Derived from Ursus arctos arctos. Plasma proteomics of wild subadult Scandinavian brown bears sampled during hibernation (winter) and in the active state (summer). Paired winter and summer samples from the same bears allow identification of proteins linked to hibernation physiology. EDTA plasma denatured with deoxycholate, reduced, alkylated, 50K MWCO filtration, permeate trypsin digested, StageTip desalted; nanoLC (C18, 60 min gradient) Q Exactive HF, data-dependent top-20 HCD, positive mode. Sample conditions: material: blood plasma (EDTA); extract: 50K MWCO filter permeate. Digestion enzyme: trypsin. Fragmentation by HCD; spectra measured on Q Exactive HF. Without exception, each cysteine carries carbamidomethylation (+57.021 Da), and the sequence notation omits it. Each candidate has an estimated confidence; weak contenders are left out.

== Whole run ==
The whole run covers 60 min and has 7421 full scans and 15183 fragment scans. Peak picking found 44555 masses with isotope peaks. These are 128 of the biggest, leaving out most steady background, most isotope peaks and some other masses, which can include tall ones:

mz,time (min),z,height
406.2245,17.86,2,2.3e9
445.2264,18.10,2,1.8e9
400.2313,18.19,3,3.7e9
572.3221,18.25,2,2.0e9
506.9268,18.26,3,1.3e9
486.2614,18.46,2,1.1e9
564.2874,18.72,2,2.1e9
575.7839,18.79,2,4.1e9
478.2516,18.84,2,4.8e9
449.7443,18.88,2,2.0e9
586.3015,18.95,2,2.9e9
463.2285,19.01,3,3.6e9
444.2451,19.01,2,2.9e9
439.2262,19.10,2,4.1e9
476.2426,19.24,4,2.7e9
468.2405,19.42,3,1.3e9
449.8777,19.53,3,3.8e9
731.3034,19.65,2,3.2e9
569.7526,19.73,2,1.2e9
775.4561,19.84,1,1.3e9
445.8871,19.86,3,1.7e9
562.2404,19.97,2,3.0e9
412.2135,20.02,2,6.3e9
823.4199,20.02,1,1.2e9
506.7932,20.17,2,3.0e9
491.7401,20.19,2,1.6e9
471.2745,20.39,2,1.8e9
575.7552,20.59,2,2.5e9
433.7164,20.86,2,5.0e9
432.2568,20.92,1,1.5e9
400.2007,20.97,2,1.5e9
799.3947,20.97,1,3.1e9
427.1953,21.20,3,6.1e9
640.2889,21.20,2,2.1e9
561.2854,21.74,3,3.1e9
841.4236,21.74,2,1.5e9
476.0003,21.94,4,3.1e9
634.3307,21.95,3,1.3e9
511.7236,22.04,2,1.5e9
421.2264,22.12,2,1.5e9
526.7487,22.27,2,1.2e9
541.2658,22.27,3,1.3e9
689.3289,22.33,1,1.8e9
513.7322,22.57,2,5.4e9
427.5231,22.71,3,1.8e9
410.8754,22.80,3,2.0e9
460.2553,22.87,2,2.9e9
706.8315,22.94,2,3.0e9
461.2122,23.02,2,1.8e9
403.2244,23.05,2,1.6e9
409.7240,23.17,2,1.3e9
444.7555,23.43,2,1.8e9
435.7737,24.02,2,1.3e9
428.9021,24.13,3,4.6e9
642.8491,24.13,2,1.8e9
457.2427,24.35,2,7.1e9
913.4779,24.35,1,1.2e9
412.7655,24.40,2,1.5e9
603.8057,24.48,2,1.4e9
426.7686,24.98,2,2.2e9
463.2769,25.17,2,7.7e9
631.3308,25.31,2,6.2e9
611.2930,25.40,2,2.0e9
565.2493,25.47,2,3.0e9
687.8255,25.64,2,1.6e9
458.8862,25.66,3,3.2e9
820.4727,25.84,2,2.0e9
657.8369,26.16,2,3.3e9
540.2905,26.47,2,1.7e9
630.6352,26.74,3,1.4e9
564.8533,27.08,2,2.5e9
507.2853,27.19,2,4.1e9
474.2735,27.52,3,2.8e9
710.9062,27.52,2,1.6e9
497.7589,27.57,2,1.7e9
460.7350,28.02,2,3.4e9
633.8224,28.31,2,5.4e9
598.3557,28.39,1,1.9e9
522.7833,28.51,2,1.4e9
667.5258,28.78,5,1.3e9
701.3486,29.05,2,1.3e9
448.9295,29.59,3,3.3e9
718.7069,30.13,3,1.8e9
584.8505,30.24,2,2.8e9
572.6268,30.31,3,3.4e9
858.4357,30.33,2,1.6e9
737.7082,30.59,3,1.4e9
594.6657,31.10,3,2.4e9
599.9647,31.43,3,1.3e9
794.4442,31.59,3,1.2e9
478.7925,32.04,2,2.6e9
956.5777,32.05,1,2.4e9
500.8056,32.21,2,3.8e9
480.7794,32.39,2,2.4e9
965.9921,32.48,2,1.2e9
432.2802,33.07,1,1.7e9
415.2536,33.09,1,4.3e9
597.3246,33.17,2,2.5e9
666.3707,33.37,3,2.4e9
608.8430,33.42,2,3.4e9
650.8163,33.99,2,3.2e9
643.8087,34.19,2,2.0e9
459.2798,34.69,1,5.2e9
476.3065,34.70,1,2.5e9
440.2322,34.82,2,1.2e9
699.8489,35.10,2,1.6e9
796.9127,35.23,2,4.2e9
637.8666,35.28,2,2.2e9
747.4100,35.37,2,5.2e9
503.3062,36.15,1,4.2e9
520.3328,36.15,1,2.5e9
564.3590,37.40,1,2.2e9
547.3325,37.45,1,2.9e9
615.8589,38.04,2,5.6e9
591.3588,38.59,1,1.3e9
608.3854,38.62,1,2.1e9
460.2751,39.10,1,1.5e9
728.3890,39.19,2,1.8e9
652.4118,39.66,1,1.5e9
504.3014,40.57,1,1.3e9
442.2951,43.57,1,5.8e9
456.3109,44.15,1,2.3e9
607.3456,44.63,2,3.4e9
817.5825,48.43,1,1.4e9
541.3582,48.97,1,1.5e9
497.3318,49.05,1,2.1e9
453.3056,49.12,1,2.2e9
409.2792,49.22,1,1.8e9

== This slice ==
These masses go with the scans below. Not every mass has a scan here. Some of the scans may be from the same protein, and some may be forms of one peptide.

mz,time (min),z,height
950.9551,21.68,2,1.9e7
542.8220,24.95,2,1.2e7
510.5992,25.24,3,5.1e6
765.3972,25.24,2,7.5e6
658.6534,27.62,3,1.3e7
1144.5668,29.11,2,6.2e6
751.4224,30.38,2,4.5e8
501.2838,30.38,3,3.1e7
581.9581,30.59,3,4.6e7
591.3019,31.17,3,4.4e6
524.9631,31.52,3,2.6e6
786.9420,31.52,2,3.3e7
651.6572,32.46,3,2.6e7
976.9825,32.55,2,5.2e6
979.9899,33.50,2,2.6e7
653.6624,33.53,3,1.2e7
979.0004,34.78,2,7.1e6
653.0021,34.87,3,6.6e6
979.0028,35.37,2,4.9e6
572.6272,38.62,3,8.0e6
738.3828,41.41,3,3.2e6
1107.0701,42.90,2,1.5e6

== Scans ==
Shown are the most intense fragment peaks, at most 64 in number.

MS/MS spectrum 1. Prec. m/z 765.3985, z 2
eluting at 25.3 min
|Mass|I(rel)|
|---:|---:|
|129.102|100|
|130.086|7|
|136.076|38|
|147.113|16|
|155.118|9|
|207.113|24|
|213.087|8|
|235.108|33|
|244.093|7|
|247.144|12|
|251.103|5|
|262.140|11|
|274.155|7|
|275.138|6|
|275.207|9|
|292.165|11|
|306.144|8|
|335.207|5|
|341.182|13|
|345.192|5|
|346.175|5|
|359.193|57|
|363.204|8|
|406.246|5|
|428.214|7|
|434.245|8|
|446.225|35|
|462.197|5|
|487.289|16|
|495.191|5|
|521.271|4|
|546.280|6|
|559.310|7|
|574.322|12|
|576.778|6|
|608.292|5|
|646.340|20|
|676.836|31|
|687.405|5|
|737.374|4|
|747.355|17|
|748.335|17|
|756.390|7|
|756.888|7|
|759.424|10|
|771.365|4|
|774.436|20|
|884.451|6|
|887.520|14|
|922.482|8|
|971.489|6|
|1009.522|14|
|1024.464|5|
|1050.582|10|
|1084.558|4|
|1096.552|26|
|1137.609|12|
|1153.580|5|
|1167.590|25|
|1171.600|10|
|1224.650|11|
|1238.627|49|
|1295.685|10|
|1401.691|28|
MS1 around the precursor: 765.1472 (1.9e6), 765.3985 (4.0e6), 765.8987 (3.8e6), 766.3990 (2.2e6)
Peak annotations: 129.10 = y1-H2O, 130.09 = y1-NH3, 136.08 = immonium Y, 147.11 = y1, 207.11 = int YA-CO, 213.09 = int PD, 235.11 = int YA, 251.10 = int SY, 262.14 = y2, 274.16 = b2-H2O, 275.14 = b2-NH3, 292.17 = b2, 306.14 = int YAA, 335.21 = a3, 341.18 = y3-H2O, 345.19 = b3-H2O, 346.18 = b3-NH3, 359.19 = y3, 363.20 = b3, 406.25 = a4, 428.21 = y4-H2O, 434.25 = b4, 446.23 = y4, 521.27 = b5, 559.31 = y5, 646.34 = y6, 756.39 = precursor-H2O++, 756.89 = precursor-NH3++, 759.42 = y7, 771.37 = b7, 884.45 = b8, 922.48 = y8, 971.49 = b9, 1009.52 = y9, 1084.56 = b10, 1096.55 = y10, 1153.58 = b11-H2O, 1167.59 = y11, 1171.60 = b11, 1238.63 = y12, 1401.69 = y13
Best match: KYAASSYLSLSPDK, 99%
Source protein: Ig-like domain-containing protein (A0A452QAK1, Ursus americanus)

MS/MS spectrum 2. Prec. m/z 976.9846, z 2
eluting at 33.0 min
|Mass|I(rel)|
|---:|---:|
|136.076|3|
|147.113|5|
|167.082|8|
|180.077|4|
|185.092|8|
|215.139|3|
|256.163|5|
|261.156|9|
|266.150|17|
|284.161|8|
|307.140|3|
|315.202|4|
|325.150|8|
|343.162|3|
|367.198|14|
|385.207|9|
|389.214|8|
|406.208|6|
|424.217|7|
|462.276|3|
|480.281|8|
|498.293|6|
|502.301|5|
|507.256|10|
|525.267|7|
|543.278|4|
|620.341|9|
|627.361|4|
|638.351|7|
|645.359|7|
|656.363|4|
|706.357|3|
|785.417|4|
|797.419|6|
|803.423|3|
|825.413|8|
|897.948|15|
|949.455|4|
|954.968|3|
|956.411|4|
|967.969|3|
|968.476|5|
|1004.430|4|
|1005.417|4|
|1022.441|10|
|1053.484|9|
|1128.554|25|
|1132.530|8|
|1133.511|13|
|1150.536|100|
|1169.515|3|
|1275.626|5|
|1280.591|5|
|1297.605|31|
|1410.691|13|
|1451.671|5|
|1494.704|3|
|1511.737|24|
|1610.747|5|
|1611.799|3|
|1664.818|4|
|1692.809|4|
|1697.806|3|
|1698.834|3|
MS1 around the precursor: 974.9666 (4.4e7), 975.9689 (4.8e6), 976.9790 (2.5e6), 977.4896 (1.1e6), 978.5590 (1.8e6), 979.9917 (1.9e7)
Peak annotations: 147.11 = y1, 167.08 = int PS-H2O, 185.09 = int PS, 215.14 = int TL, 261.16 = y2, 266.15 = int PSV-H2O, 284.16 = int PSV, 325.15 = b4-H2O, 343.16 = b4, 385.21 = int PSVT, 389.21 = y4, 424.22 = b5-H2O, 498.29 = int PSVTL, 502.30 = y5, 525.27 = b6-H2O, 543.28 = b6, 638.35 = b7-H2O, 645.36 = int PSVTLF, 656.36 = b7, 785.42 = b8-H2O, 803.42 = b8, 897.95 = y17++, 968.48 = precursor-NH3++, 1053.48 = y10, 1132.53 = y11-H2O, 1133.51 = y11-NH3, 1150.54 = y11, 1297.61 = y12, 1410.69 = y13, 1451.67 = b14, 1494.70 = y14-NH3, 1511.74 = y14, 1664.82 = a17, 1692.81 = b17
Best match: SAPSVTLFPPSSEELGANK plus a sodium ion in place of a proton (+21.982 Da), site not determined, 90%
Source protein: a variant or close relative of Ig-like domain-containing protein (A0A452QAK1, Ursus americanus)

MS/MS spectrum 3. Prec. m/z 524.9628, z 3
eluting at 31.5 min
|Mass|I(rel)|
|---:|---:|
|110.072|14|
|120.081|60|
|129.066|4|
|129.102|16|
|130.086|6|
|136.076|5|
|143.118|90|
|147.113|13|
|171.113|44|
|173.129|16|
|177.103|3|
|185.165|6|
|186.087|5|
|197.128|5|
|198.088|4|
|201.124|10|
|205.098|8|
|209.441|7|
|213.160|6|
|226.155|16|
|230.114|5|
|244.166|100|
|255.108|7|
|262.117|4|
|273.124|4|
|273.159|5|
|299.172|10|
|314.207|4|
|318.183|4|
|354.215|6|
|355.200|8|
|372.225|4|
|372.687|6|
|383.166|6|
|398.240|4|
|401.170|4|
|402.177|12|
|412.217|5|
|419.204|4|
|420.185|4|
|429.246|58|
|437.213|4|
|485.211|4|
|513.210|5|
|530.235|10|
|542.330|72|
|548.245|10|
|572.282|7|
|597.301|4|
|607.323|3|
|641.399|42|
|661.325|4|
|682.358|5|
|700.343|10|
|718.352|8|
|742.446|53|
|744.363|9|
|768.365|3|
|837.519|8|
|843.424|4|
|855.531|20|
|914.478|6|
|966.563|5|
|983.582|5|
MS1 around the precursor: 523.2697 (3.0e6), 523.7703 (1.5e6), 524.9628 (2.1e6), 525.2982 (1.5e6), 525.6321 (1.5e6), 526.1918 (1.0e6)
Peak annotations: 120.08 = immonium F, 129.10 = y1-H2O, 130.09 = y1-NH3, 143.12 = a2, 147.11 = y1, 171.11 = b2, 173.13 = int TV-CO, 177.10 = int FG-CO, 185.17 = int VL-CO, 186.09 = int GQ, 201.12 = int TV, 205.10 = int FG, 213.16 = int VL, 226.16 = y2-H2O, 230.11 = int TQ, 244.17 = y2, 262.12 = int FGG, 299.17 = int LGQ, 314.21 = int LTV, 318.18 = b3, 354.22 = y3-H2O, 355.20 = y3-NH3, 372.23 = y3, 398.24 = int VLGQ, 412.22 = y4-NH3, 429.25 = y4, 542.33 = y5, 572.28 = b7-H2O, 641.40 = y6, 700.34 = b8-H2O, 718.35 = b8, 742.45 = y7, 837.52 = y8-H2O, 855.53 = y8, 914.48 = b10-H2O, 966.56 = y9-NH3, 983.58 = y9
Best match: AVFGGGTQLTVLGQPK, 99%
Source protein: Ig-like domain-containing protein (A0A452QAK1, Ursus americanus)

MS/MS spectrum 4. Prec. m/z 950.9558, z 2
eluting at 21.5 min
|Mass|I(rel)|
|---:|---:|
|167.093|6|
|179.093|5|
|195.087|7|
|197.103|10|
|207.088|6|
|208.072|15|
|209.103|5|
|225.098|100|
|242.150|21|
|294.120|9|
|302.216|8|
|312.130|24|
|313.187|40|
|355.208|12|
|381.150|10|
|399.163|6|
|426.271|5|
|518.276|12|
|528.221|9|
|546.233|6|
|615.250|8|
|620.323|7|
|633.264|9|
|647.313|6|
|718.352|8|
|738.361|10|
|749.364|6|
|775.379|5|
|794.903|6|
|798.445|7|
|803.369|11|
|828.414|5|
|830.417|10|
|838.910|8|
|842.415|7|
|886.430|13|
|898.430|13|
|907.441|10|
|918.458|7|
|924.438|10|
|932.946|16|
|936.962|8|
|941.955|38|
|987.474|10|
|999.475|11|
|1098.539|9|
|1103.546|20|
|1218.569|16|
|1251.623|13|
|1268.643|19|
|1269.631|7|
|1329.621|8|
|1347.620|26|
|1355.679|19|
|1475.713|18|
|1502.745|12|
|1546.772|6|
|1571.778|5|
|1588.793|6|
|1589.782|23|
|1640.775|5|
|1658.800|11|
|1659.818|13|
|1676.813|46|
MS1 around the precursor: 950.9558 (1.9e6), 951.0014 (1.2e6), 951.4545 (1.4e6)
Peak annotations: 197.10 = a2, 207.09 = b2-H2O, 225.10 = b2, 294.12 = b3-H2O, 312.13 = b3, 381.15 = b4-H2O, 399.16 = b4, 528.22 = b5-H2O, 546.23 = b5, 615.25 = b6-H2O, 633.26 = b6, 647.31 = b12++, 838.91 = y14++, 898.43 = y15-H2O++, 907.44 = y15++, 941.96 = precursor-H2O++, 1251.62 = y10-NH3, 1268.64 = y10, 1355.68 = y11, 1502.75 = y12, 1571.78 = y13-H2O, 1589.78 = y13, 1658.80 = y14-H2O, 1676.81 = y14
Best match: SHSSFSYLSLSPDKW(+31.99)K, 35%; or another sequence or form, 65%
Source protein: a variant or close relative of Ig-like domain-containing protein (A0A452QAK1, Ursus americanus), if the peptide is right

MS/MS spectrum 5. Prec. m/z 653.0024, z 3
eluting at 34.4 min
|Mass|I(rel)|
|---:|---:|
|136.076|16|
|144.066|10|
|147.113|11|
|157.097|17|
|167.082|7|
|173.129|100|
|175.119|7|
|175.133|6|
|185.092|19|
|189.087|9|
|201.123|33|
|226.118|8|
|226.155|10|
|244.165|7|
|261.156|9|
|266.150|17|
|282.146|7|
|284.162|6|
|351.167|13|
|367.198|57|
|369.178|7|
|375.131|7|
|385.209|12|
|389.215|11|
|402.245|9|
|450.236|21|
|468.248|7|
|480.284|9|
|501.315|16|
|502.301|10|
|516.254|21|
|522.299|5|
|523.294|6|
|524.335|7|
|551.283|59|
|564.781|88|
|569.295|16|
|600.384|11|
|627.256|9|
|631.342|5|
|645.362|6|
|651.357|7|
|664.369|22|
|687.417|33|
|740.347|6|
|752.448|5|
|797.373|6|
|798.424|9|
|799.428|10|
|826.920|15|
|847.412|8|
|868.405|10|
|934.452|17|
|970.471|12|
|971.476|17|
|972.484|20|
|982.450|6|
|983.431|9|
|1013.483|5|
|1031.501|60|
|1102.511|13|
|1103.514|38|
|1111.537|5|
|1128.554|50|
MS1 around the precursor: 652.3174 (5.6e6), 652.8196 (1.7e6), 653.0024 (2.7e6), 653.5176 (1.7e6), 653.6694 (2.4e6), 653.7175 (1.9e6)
Relative to scan 2, this peptide measures about 4.03 Da heavier. Shared peaks include scan 2's y1, y2, y4 and y5.
Peak annotations: 147.11 = y1, 157.10 = a2, 167.08 = b2-H2O, 173.13 = int VT-CO, 185.09 = b2, 201.12 = int VT, 261.16 = y2, 266.15 = int PSV-H2O, 282.15 = b3, 284.16 = int PSV, 351.17 = b4-H2O, 369.18 = b4, 385.21 = int PSVT, 389.22 = y4, 450.24 = b5-H2O, 468.25 = b5, 502.30 = y5, 516.25 = y10++, 551.28 = b6-H2O, 564.78 = y11++, 569.30 = b6, 631.34 = y6, 645.36 = int PSVTLF, 664.37 = b7-H2O, 847.41 = y8, 934.45 = y9, 1013.48 = y10-H2O, 1031.50 = y10, 1111.54 = y11-NH3, 1128.55 = y11
Best match: (+26.02)-SAPSVTLFPPSSEELGANK, 90%
Source protein: a variant or close relative of Ig-like domain-containing protein (A0A452QAK1, Ursus americanus)

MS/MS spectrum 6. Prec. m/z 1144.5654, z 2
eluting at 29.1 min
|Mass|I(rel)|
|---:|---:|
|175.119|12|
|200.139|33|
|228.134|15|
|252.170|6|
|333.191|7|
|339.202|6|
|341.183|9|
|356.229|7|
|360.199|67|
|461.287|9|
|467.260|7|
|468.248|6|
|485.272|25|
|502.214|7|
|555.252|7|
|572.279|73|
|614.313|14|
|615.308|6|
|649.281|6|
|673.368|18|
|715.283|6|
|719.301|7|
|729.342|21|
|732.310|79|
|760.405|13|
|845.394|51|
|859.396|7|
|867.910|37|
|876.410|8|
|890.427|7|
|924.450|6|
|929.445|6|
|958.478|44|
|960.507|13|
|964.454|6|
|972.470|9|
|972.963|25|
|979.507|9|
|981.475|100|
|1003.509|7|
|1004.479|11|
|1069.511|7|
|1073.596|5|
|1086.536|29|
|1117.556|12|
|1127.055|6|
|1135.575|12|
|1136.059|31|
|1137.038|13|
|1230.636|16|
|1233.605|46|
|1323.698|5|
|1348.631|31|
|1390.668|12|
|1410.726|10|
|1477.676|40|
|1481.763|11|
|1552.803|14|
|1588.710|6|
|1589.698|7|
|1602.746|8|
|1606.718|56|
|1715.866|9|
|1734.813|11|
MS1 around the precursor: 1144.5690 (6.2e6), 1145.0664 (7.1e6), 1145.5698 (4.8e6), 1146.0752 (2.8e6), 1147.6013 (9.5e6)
Peak annotations: 333.19 = y2, 461.29 = y3, 555.25 = b5-H2O, 673.37 = y5, 719.30 = b6-NH3, 760.41 = y6, 960.51 = y8, 979.51 = y17++, 1073.60 = y9, 1136.06 = precursor-NH3++, 1323.70 = y11, 1410.73 = y12, 1481.76 = y13, 1552.80 = y14, 1715.87 = y15
Best match: QSN(+0.98)NKYAASSYLSLSPDKWK, 60%; or QSNNKYAASSYLSLSPDKWK with an M+1 precursor, 15%; or QSNN(+0.98)KYAASSYLSLSPDKWK, 15%
Deamidation and a 13C precursor both add about 1 Da.
Source protein: Ig-like domain-containing protein (A0A452QAK1, Ursus americanus)

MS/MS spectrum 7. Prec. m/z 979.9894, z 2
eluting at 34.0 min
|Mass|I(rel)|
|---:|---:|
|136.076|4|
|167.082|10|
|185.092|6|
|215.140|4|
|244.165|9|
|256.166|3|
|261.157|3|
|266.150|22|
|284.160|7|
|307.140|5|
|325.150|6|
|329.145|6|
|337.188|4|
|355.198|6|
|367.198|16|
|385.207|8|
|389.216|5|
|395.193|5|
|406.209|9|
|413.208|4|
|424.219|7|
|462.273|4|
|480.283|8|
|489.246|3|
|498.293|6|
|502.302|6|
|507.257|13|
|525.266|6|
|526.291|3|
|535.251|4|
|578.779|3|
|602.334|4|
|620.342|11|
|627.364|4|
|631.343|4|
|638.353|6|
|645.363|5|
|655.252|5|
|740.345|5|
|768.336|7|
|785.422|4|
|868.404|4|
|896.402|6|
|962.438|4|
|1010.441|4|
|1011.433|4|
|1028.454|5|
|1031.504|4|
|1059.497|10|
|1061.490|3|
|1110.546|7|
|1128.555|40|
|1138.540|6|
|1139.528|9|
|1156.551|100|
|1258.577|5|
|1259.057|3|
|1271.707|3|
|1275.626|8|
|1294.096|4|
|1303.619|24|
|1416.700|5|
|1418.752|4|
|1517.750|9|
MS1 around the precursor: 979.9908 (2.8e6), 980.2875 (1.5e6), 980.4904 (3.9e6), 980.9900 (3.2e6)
Compared with scan 5, this peptide measures about 1.98 Da heavier. Recurring here: that scan's y2, y4, y5 and y6.
Peak annotations: 167.08 = int PS-H2O, 185.09 = int PS, 215.14 = int TL, 261.16 = y2, 266.15 = int PSV-H2O, 284.16 = int PSV, 325.15 = b4-H2O, 355.20 = int APSV, 385.21 = int PSVT, 389.22 = y4, 424.22 = b5-H2O, 498.29 = int PSVTL, 502.30 = y5, 525.27 = b6-H2O, 578.78 = y11++, 631.34 = y6, 638.35 = b7-H2O, 645.36 = int PSVTLF, 785.42 = b8-H2O, 962.44 = y9, 1059.50 = y10, 1138.54 = y11-H2O, 1139.53 = y11-NH3, 1156.55 = y11, 1303.62 = y12, 1416.70 = y13, 1517.75 = y14
Best match: SAPSVTLFPPSS(+27.99)EELGANK, 85%; or another sequence or form, 15%
Source protein: a variant or close relative of Ig-like domain-containing protein (A0A452QAK1, Ursus americanus)

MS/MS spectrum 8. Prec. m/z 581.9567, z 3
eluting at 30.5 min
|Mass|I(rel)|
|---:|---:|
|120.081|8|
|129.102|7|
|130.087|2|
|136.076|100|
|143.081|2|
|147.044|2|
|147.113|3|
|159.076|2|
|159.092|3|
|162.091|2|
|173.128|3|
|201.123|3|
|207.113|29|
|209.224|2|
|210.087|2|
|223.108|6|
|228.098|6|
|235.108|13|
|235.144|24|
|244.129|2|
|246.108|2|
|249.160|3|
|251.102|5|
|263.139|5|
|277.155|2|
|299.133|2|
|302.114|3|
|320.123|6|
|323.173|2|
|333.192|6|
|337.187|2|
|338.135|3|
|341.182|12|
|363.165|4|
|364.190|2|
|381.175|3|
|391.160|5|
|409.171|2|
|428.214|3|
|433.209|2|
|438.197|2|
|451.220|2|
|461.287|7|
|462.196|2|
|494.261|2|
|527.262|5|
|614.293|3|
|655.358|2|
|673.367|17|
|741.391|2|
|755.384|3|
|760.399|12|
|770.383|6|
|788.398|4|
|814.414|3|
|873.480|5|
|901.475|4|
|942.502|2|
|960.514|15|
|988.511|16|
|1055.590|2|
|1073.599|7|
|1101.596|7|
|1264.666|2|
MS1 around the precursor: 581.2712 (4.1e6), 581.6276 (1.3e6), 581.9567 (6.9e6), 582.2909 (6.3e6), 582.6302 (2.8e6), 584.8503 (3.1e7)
Peak annotations: 129.10 = y1-H2O, 130.09 = y1-NH3, 136.08 = immonium Y, 143.08 = int AA, 147.11 = y1, 159.08 = int AS, 159.09 = immonium W, 173.13 = int LS-CO, 201.12 = int LS, 207.11 = a2, 223.11 = int SY-CO, 228.10 = int ASS-H2O, 235.11 = b2, 244.13 = int DK, 246.11 = int ASS, 249.16 = int YL-CO, 251.10 = int SY, 277.16 = int YL, 320.12 = int SSY-H2O, 333.19 = y2, 337.19 = y5++, 338.14 = int SSY, 341.18 = int PDK, 364.19 = int SYL, 409.17 = int ASSY, 451.22 = int SSYL, 461.29 = y3, 462.20 = b5-H2O, 527.26 = int PDKW, 655.36 = y5-H2O, 673.37 = y5, 755.38 = y13++, 770.38 = y6-H2O, 788.40 = y6, 901.48 = y7, 988.51 = y8, 1101.60 = y9, 1264.67 = y10
Best match: YAASSYLSLS(+27.99)PDKWK, 45%; or YAASS(+27.99)YLSLSPDKWK, 15%; or YAAS(+27.99)SYLSLSPDKWK, 15%; or YAASSYLS(+27.99)LSPDKWK, 5%; or another sequence or form, 20%
Localization is not certain.
Source protein: Ig-like domain-containing protein (A0A452QAK1, Ursus americanus)

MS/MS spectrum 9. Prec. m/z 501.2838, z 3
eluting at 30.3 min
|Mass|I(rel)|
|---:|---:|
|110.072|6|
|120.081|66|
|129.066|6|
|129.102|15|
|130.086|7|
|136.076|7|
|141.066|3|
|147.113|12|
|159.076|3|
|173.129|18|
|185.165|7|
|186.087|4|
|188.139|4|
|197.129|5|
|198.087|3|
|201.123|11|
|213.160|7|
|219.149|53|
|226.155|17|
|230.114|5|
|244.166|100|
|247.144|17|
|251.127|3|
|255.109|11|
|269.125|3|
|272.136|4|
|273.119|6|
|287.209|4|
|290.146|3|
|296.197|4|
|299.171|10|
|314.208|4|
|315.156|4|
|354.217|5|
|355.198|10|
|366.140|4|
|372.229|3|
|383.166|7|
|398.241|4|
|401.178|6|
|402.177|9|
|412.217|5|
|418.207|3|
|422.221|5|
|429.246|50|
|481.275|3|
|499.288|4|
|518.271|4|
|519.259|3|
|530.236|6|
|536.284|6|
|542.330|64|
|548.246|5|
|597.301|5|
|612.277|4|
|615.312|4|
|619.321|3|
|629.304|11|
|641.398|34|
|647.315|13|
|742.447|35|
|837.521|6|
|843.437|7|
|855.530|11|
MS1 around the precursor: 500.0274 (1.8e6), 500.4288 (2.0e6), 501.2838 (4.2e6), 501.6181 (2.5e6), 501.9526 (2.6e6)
Compared with scan 3, this peptide measures about 71.04 Da lighter. Shared peaks include scan 3's y1, y2, y3, y4, y5, y6, y7 and y8. Shifted by that mass: that scan's b3 to 247.14 (b2 here), b8 to 647.32 (b7 here).
Peak annotations: 120.08 = immonium F, 129.10 = y1-H2O, 130.09 = y1-NH3, 141.07 = int GT-H2O, 147.11 = y1, 159.08 = int GT, 173.13 = int TV-CO, 185.17 = int VL-CO, 186.09 = int GQ, 201.12 = int TV, 213.16 = int VL, 219.15 = a2, 226.16 = y2-H2O, 230.11 = int TQ, 244.17 = y2, 247.14 = b2, 273.12 = int GGGT, 296.20 = int LTV-H2O, 299.17 = int LGQ, 314.21 = int LTV, 355.20 = y3-NH3, 372.23 = y3, 398.24 = int VLGQ, 412.22 = y4-NH3, 418.21 = b5, 429.25 = y4, 519.26 = b6, 542.33 = y5, 619.32 = a7, 629.30 = b7-H2O, 641.40 = y6, 647.32 = b7, 742.45 = y7, 837.52 = y8-H2O, 843.44 = b9-H2O, 855.53 = y8
Best match: VFGGGTQLTVLGQPK, 99%
Source protein: Ig-like domain-containing protein (A0A452QAK1, Ursus americanus)

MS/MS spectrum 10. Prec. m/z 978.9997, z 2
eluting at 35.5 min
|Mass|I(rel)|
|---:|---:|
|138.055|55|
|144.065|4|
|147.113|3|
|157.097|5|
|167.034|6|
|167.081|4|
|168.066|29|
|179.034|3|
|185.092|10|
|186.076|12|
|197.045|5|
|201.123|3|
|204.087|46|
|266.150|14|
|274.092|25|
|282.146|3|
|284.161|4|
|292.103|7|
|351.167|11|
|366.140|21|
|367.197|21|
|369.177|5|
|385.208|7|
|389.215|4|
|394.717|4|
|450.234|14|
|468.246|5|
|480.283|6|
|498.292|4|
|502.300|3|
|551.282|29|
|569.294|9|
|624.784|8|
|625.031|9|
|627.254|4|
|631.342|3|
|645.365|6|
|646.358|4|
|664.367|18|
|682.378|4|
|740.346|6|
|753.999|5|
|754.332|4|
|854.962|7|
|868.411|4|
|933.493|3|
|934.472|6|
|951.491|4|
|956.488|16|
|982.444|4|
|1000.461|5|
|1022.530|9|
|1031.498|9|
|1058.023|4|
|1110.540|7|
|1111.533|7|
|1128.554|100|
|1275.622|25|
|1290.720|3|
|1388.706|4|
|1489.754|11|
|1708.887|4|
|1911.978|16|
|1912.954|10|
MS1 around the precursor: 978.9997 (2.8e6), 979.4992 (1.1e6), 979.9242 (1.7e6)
Same neutral mass as scan 5, at another charge. Shared peaks include that scan's b5, b6, y1, y4, y5, y6, y10 and y11.
Peak annotations: 147.11 = y1, 157.10 = a2, 167.08 = b2-H2O, 185.09 = b2, 201.12 = int VT, 266.15 = int PSV-H2O, 282.15 = b3, 284.16 = int PSV, 351.17 = b4-H2O, 369.18 = b4, 385.21 = int PSVT, 389.22 = y4, 450.23 = b5-H2O, 468.25 = b5, 498.29 = int PSVTL, 502.30 = y5, 551.28 = b6-H2O, 569.29 = b6, 631.34 = y6, 645.37 = int PSVTLF, 664.37 = b7-H2O, 682.38 = b7, 1031.50 = y10, 1110.54 = y11-H2O, 1111.53 = y11-NH3, 1128.55 = y11, 1275.62 = y12, 1388.71 = y13, 1489.75 = y14
Best match: (+26.02)-SAPSVTLFPPSSEELGANK, 90%
Source protein: a variant or close relative of Ig-like domain-containing protein (A0A452QAK1, Ursus americanus)

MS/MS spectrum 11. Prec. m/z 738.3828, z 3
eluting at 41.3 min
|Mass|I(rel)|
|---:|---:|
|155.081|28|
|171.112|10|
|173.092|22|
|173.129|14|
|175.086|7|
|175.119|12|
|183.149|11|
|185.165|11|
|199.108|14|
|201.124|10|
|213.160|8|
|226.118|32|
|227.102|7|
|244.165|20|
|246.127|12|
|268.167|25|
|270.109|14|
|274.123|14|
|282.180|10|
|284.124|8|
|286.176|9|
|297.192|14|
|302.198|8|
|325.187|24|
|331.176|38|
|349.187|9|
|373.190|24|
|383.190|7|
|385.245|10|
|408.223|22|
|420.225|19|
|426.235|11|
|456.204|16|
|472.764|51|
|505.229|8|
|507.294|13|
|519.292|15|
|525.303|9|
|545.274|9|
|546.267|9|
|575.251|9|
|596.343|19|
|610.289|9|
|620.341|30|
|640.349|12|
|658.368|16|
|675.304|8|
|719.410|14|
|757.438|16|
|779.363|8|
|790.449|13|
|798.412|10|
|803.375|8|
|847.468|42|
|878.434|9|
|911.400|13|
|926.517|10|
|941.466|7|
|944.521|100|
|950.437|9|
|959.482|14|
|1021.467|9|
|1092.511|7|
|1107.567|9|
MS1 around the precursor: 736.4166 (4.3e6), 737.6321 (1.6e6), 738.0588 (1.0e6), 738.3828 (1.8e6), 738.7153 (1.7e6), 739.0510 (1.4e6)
Peak annotations: 155.08 = b2-H2O, 171.11 = int AV, 173.09 = b2, 173.13 = int VT-CO, 185.17 = int LV-CO, 201.12 = int VT, 213.16 = int LV, 226.12 = int PGA, 246.13 = int CL-CO, 268.17 = b3-H2O, 274.12 = int CL, 286.18 = b3, 325.19 = int PGAV, 331.18 = y2-H2O, 349.19 = y2, 373.19 = int LVC, 385.25 = b4, 420.23 = y3, 426.24 = int PGAVT, 472.76 = y9++, 519.29 = y4, 525.30 = int PGAVTV, 545.27 = b5, 620.34 = y5, 640.35 = b6-H2O, 719.41 = y6, 790.45 = y7, 847.47 = y8, 926.52 = y9-H2O, 944.52 = y9, 959.48 = b9
Best match: ATLVCLVSDFYPGAVTVAW(+15.99)K, 75%; or another sequence or form, 25%
Source protein: Ig-like domain-containing protein (A0A452QAK1, Ursus americanus), if the peptide is right

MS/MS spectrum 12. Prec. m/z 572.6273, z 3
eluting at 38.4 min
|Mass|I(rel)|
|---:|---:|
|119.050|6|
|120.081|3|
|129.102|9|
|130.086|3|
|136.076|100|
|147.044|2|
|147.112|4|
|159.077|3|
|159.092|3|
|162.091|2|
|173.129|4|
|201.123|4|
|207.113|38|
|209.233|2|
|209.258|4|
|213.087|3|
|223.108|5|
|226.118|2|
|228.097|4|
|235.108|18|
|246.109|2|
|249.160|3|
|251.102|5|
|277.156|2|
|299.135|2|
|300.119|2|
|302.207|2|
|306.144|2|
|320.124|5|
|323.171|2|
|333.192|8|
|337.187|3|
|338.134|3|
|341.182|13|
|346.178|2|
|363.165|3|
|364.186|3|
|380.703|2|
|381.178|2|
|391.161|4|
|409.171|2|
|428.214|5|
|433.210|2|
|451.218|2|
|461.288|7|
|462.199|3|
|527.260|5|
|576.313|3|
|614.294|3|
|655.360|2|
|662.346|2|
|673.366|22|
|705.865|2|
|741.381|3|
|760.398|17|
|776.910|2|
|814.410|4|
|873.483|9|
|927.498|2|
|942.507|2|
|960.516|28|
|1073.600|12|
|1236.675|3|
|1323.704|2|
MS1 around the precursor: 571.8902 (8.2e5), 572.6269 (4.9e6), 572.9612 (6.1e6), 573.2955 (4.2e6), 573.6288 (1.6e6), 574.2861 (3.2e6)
Peak annotations: 129.10 = y1-H2O, 130.09 = y1-NH3, 136.08 = immonium Y, 147.11 = y1, 159.08 = int AS, 159.09 = immonium W, 173.13 = int LS-CO, 201.12 = int LS, 207.11 = a2, 213.09 = int PD, 223.11 = int SY-CO, 228.10 = int ASS-H2O, 235.11 = b2, 246.11 = int ASS, 249.16 = int YL-CO, 251.10 = int SY, 277.16 = int YL, 300.12 = int SPD, 306.14 = b3, 320.12 = int SSY-H2O, 333.19 = y2, 337.19 = y5++, 338.13 = int SSY, 341.18 = int PDK, 346.18 = int SYL-H2O, 364.19 = int SYL, 380.70 = y6++, 409.17 = int ASSY, 428.21 = int SPDK, 451.22 = int SSYL, 461.29 = y3, 462.20 = b5-H2O, 527.26 = int PDKW, 576.31 = y4, 655.36 = y5-H2O, 662.35 = y11++, 673.37 = y5, 705.87 = y12++, 741.38 = y13++, 760.40 = y6, 776.91 = y14++, 873.48 = y7, 942.51 = y8-H2O, 960.52 = y8, 1073.60 = y9, 1323.70 = y11
Best match: YAASSYLSLSPDKWK, 99%
Source protein: Ig-like domain-containing protein (A0A452QAK1, Ursus americanus)

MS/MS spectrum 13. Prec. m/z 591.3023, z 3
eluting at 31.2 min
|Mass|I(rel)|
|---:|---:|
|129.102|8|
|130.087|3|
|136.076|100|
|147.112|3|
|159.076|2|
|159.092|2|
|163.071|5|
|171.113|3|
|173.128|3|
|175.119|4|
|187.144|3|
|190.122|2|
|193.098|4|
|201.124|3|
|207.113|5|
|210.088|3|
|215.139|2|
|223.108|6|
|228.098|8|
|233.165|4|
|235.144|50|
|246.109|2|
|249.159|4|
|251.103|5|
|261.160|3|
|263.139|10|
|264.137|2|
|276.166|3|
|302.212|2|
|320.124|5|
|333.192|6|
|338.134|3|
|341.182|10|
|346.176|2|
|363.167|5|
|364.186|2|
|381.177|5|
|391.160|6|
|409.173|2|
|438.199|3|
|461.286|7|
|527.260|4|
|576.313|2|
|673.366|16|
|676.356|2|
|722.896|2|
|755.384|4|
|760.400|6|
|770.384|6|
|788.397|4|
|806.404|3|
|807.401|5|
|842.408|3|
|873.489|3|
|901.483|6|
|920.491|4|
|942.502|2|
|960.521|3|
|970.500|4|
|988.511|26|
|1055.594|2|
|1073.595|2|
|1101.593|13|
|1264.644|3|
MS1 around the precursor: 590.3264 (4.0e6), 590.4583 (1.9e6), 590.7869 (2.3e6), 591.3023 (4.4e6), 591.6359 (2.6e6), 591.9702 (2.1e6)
Peak annotations: 129.10 = y1-H2O, 130.09 = y1-NH3, 136.08 = immonium Y, 147.11 = y1, 159.08 = int AS, 159.09 = immonium W, 171.11 = int VA, 173.13 = int LS-CO, 201.12 = int LS, 223.11 = int SY-CO, 228.10 = int ASS-H2O, 235.14 = a2, 246.11 = int ASS, 251.10 = int SY, 263.14 = b2, 320.12 = int SSY-H2O, 333.19 = y2, 338.13 = int SSY, 341.18 = int PDK, 346.18 = int SYL-H2O, 364.19 = int SYL, 409.17 = int ASSY, 461.29 = y3, 527.26 = int PDKW, 576.31 = y4, 673.37 = y5, 676.36 = y11++, 755.38 = y13++, 770.38 = y6-H2O, 788.40 = y6, 901.48 = y7, 970.50 = y8-H2O, 988.51 = y8, 1101.59 = y9, 1264.64 = y10
Best match: YVASSYLSLS(+27.99)PDKWK, 85%; or another sequence or form, 15%
Source protein: a variant or close relative of Ig-like domain-containing protein (A0A452QAK1, Ursus americanus)

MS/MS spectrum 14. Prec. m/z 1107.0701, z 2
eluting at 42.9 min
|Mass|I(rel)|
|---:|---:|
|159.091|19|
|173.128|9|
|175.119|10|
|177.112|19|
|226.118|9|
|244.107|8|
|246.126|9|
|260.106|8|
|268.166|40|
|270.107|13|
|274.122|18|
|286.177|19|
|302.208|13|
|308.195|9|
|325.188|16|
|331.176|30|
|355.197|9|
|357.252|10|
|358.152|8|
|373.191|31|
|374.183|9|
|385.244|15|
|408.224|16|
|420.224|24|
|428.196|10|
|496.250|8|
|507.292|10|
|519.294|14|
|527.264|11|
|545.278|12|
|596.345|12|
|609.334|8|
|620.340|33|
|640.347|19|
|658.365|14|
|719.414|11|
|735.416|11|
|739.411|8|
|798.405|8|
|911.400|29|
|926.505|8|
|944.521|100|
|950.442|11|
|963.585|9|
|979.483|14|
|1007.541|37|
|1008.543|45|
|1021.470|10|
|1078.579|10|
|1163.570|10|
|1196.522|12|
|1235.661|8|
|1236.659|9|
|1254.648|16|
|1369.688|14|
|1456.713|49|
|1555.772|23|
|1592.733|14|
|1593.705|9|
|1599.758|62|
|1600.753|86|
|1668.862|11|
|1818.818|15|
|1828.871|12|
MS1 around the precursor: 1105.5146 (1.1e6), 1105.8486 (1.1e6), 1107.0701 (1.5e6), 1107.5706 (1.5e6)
Peak annotations: 159.09 = immonium W, 226.12 = int PGA, 246.13 = int CL-CO, 260.11 = int VC, 268.17 = b3-H2O, 274.12 = int CL, 286.18 = b3, 325.19 = int PGAV, 331.18 = y2-H2O, 357.25 = a4, 373.19 = int LVC, 385.24 = b4, 420.22 = y3, 519.29 = y4, 527.26 = b5-H2O, 545.28 = b5, 620.34 = y5, 640.35 = b6-H2O, 658.37 = b6, 719.41 = y6, 739.41 = b7-H2O, 926.51 = y9-H2O, 944.52 = y9, 1236.66 = y11-H2O, 1254.65 = y11, 1369.69 = y12, 1456.71 = y13, 1555.77 = y14, 1668.86 = y15, 1828.87 = y16
Best match: ATLVCLVSDFYPGAVTVAW(+15.99)K, 75%; or another sequence or form, 25%
Source protein: Ig-like domain-containing protein (A0A452QAK1, Ursus americanus), if the peptide is right

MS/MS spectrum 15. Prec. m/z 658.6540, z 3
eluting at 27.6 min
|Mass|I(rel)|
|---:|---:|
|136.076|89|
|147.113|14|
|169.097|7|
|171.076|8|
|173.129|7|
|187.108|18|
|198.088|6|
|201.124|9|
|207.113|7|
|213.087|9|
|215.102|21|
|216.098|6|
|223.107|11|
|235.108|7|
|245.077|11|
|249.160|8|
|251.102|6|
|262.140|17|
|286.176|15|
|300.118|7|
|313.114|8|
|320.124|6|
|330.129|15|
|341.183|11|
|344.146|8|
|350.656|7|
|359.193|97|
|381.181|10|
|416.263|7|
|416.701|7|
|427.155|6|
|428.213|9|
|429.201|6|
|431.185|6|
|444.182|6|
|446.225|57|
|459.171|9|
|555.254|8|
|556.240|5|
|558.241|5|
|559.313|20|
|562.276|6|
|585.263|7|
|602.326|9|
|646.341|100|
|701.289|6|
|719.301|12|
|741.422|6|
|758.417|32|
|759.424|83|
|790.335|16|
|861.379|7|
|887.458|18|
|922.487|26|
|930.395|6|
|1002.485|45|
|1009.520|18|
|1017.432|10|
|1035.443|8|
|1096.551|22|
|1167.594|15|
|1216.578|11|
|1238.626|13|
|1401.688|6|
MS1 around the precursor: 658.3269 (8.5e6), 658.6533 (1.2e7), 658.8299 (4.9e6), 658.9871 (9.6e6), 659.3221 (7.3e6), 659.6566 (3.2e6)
Peak annotations: none
Best match: none found

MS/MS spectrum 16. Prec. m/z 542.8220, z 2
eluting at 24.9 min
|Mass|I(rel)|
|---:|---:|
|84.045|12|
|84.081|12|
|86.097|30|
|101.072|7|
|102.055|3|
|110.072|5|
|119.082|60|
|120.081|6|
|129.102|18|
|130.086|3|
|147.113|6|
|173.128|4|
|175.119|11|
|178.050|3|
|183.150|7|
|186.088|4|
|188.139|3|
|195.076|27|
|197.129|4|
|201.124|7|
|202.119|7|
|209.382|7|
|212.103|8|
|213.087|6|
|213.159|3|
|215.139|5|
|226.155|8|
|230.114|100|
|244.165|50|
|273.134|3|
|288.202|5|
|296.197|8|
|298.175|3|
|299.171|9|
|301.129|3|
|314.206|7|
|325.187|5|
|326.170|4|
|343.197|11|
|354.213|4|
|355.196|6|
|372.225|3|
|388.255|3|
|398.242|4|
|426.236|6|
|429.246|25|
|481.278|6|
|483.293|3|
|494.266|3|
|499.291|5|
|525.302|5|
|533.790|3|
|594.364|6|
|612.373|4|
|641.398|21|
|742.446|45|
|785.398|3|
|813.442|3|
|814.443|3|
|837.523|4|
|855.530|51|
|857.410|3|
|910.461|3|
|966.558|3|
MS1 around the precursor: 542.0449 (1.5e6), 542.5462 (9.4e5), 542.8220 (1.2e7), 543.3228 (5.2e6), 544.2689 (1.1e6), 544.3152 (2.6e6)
Relative to scan 9, the neutral mass is about 417.20 Da lighter. Recurring here: scan 9's y1, y2, y3, y4, y6, y7 and y8. Moved by the same mass: that scan's b7 to 230.11 (b2 here).
Peak annotations: 84.05 = immonium Q-NH3, 84.08 = immonium K-NH3, 86.10 = immonium L/I, 101.07 = immonium Q, 129.10 = y1-H2O, 130.09 = y1-NH3, 147.11 = y1, 173.13 = int TV-CO, 186.09 = int GQ, 197.13 = int LT-H2O, 201.12 = int TV, 202.12 = a2, 212.10 = b2-H2O, 213.09 = b2-NH3, 213.16 = int VL, 215.14 = int LT, 226.16 = y2-H2O, 230.11 = b2, 244.17 = y2, 296.20 = int LTV-H2O, 299.17 = int LGQ, 314.21 = int LTV, 325.19 = b3-H2O, 326.17 = b3-NH3, 343.20 = b3, 354.21 = y3-H2O, 355.20 = y3-NH3, 372.23 = y3, 398.24 = int VLGQ, 426.24 = b4-H2O, 429.25 = y4, 483.29 = y9-H2O++, 525.30 = b5-H2O, 641.40 = y6, 742.45 = y7, 837.52 = y8-H2O, 855.53 = y8, 966.56 = y9-NH3
Best match: TQLTVLGQPK, 99%
Source protein: Ig-like domain-containing protein (A0A452QAK1, Ursus americanus)

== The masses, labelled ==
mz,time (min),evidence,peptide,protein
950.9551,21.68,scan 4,SHSSFSYLSLSPDKW(+31.99)K (only a guess),"a variant or close relative of Ig-like domain-containing protein (A0A452QAK1), if the peptide is right"
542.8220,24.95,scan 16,TQLTVLGQPK,Ig-like domain-containing protein (A0A452QAK1)
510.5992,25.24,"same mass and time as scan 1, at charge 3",KYAASSYLSLSPDK,Ig-like domain-containing protein (A0A452QAK1)
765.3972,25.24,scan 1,KYAASSYLSLSPDK,Ig-like domain-containing protein (A0A452QAK1)
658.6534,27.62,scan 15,unlabelled,-
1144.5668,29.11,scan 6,QSN(+0.98)NKYAASSYLSLSPDKWK (uncertain),Ig-like domain-containing protein (A0A452QAK1)
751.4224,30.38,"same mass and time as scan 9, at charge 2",VFGGGTQLTVLGQPK,Ig-like domain-containing protein (A0A452QAK1)
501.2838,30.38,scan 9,VFGGGTQLTVLGQPK,Ig-like domain-containing protein (A0A452QAK1)
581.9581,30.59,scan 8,YAASSYLSLS(+27.99)PDKWK (site uncertain),Ig-like domain-containing protein (A0A452QAK1)
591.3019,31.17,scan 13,YVASSYLSLS(+27.99)PDKWK,a variant or close relative of Ig-like domain-containing protein (A0A452QAK1)
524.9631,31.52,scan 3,AVFGGGTQLTVLGQPK,Ig-like domain-containing protein (A0A452QAK1)
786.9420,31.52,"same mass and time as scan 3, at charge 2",AVFGGGTQLTVLGQPK,Ig-like domain-containing protein (A0A452QAK1)
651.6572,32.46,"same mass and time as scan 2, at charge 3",SAPSVTLFPPSSEELGANK + a sodium ion in place of a proton (+21.982 Da) (site open),a variant or close relative of Ig-like domain-containing protein (A0A452QAK1)
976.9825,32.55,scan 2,"SAPSVTLFPPSSEELGANK, carrying a sodium ion in place of a proton (+21.982 Da) at an undetermined site",a variant or close relative of Ig-like domain-containing protein (A0A452QAK1)
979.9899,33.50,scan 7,SAPSVTLFPPSS(+27.99)EELGANK,a variant or close relative of Ig-like domain-containing protein (A0A452QAK1)
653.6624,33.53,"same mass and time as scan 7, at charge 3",SAPSVTLFPPSS(+27.99)EELGANK,a variant or close relative of Ig-like domain-containing protein (A0A452QAK1)
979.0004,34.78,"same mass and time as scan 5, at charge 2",(+26.02)-SAPSVTLFPPSSEELGANK,a variant or close relative of Ig-like domain-containing protein (A0A452QAK1)
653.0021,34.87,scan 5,(+26.02)-SAPSVTLFPPSSEELGANK,a variant or close relative of Ig-like domain-containing protein (A0A452QAK1)
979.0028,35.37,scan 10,(+26.02)-SAPSVTLFPPSSEELGANK,a variant or close relative of Ig-like domain-containing protein (A0A452QAK1)
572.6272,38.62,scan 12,YAASSYLSLSPDKWK,Ig-like domain-containing protein (A0A452QAK1)
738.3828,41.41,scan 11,ATLVCLVSDFYPGAVTVAW(+15.99)K (uncertain),"Ig-like domain-containing protein (A0A452QAK1), if the peptide is right"
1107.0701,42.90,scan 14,ATLVCLVSDFYPGAVTVAW(+15.99)K (uncertain),"Ig-like domain-containing protein (A0A452QAK1), if the peptide is right"

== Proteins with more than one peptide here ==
- Scans 1, 2, 3, 5, 6, 7, 8, 9, 10, 12, 13 and 16: 8 peptides of Ig-like domain-containing protein (A0A452QAK1, Ursus americanus) or of its close relatives. Scans 4, 11 and 14 may belong here too.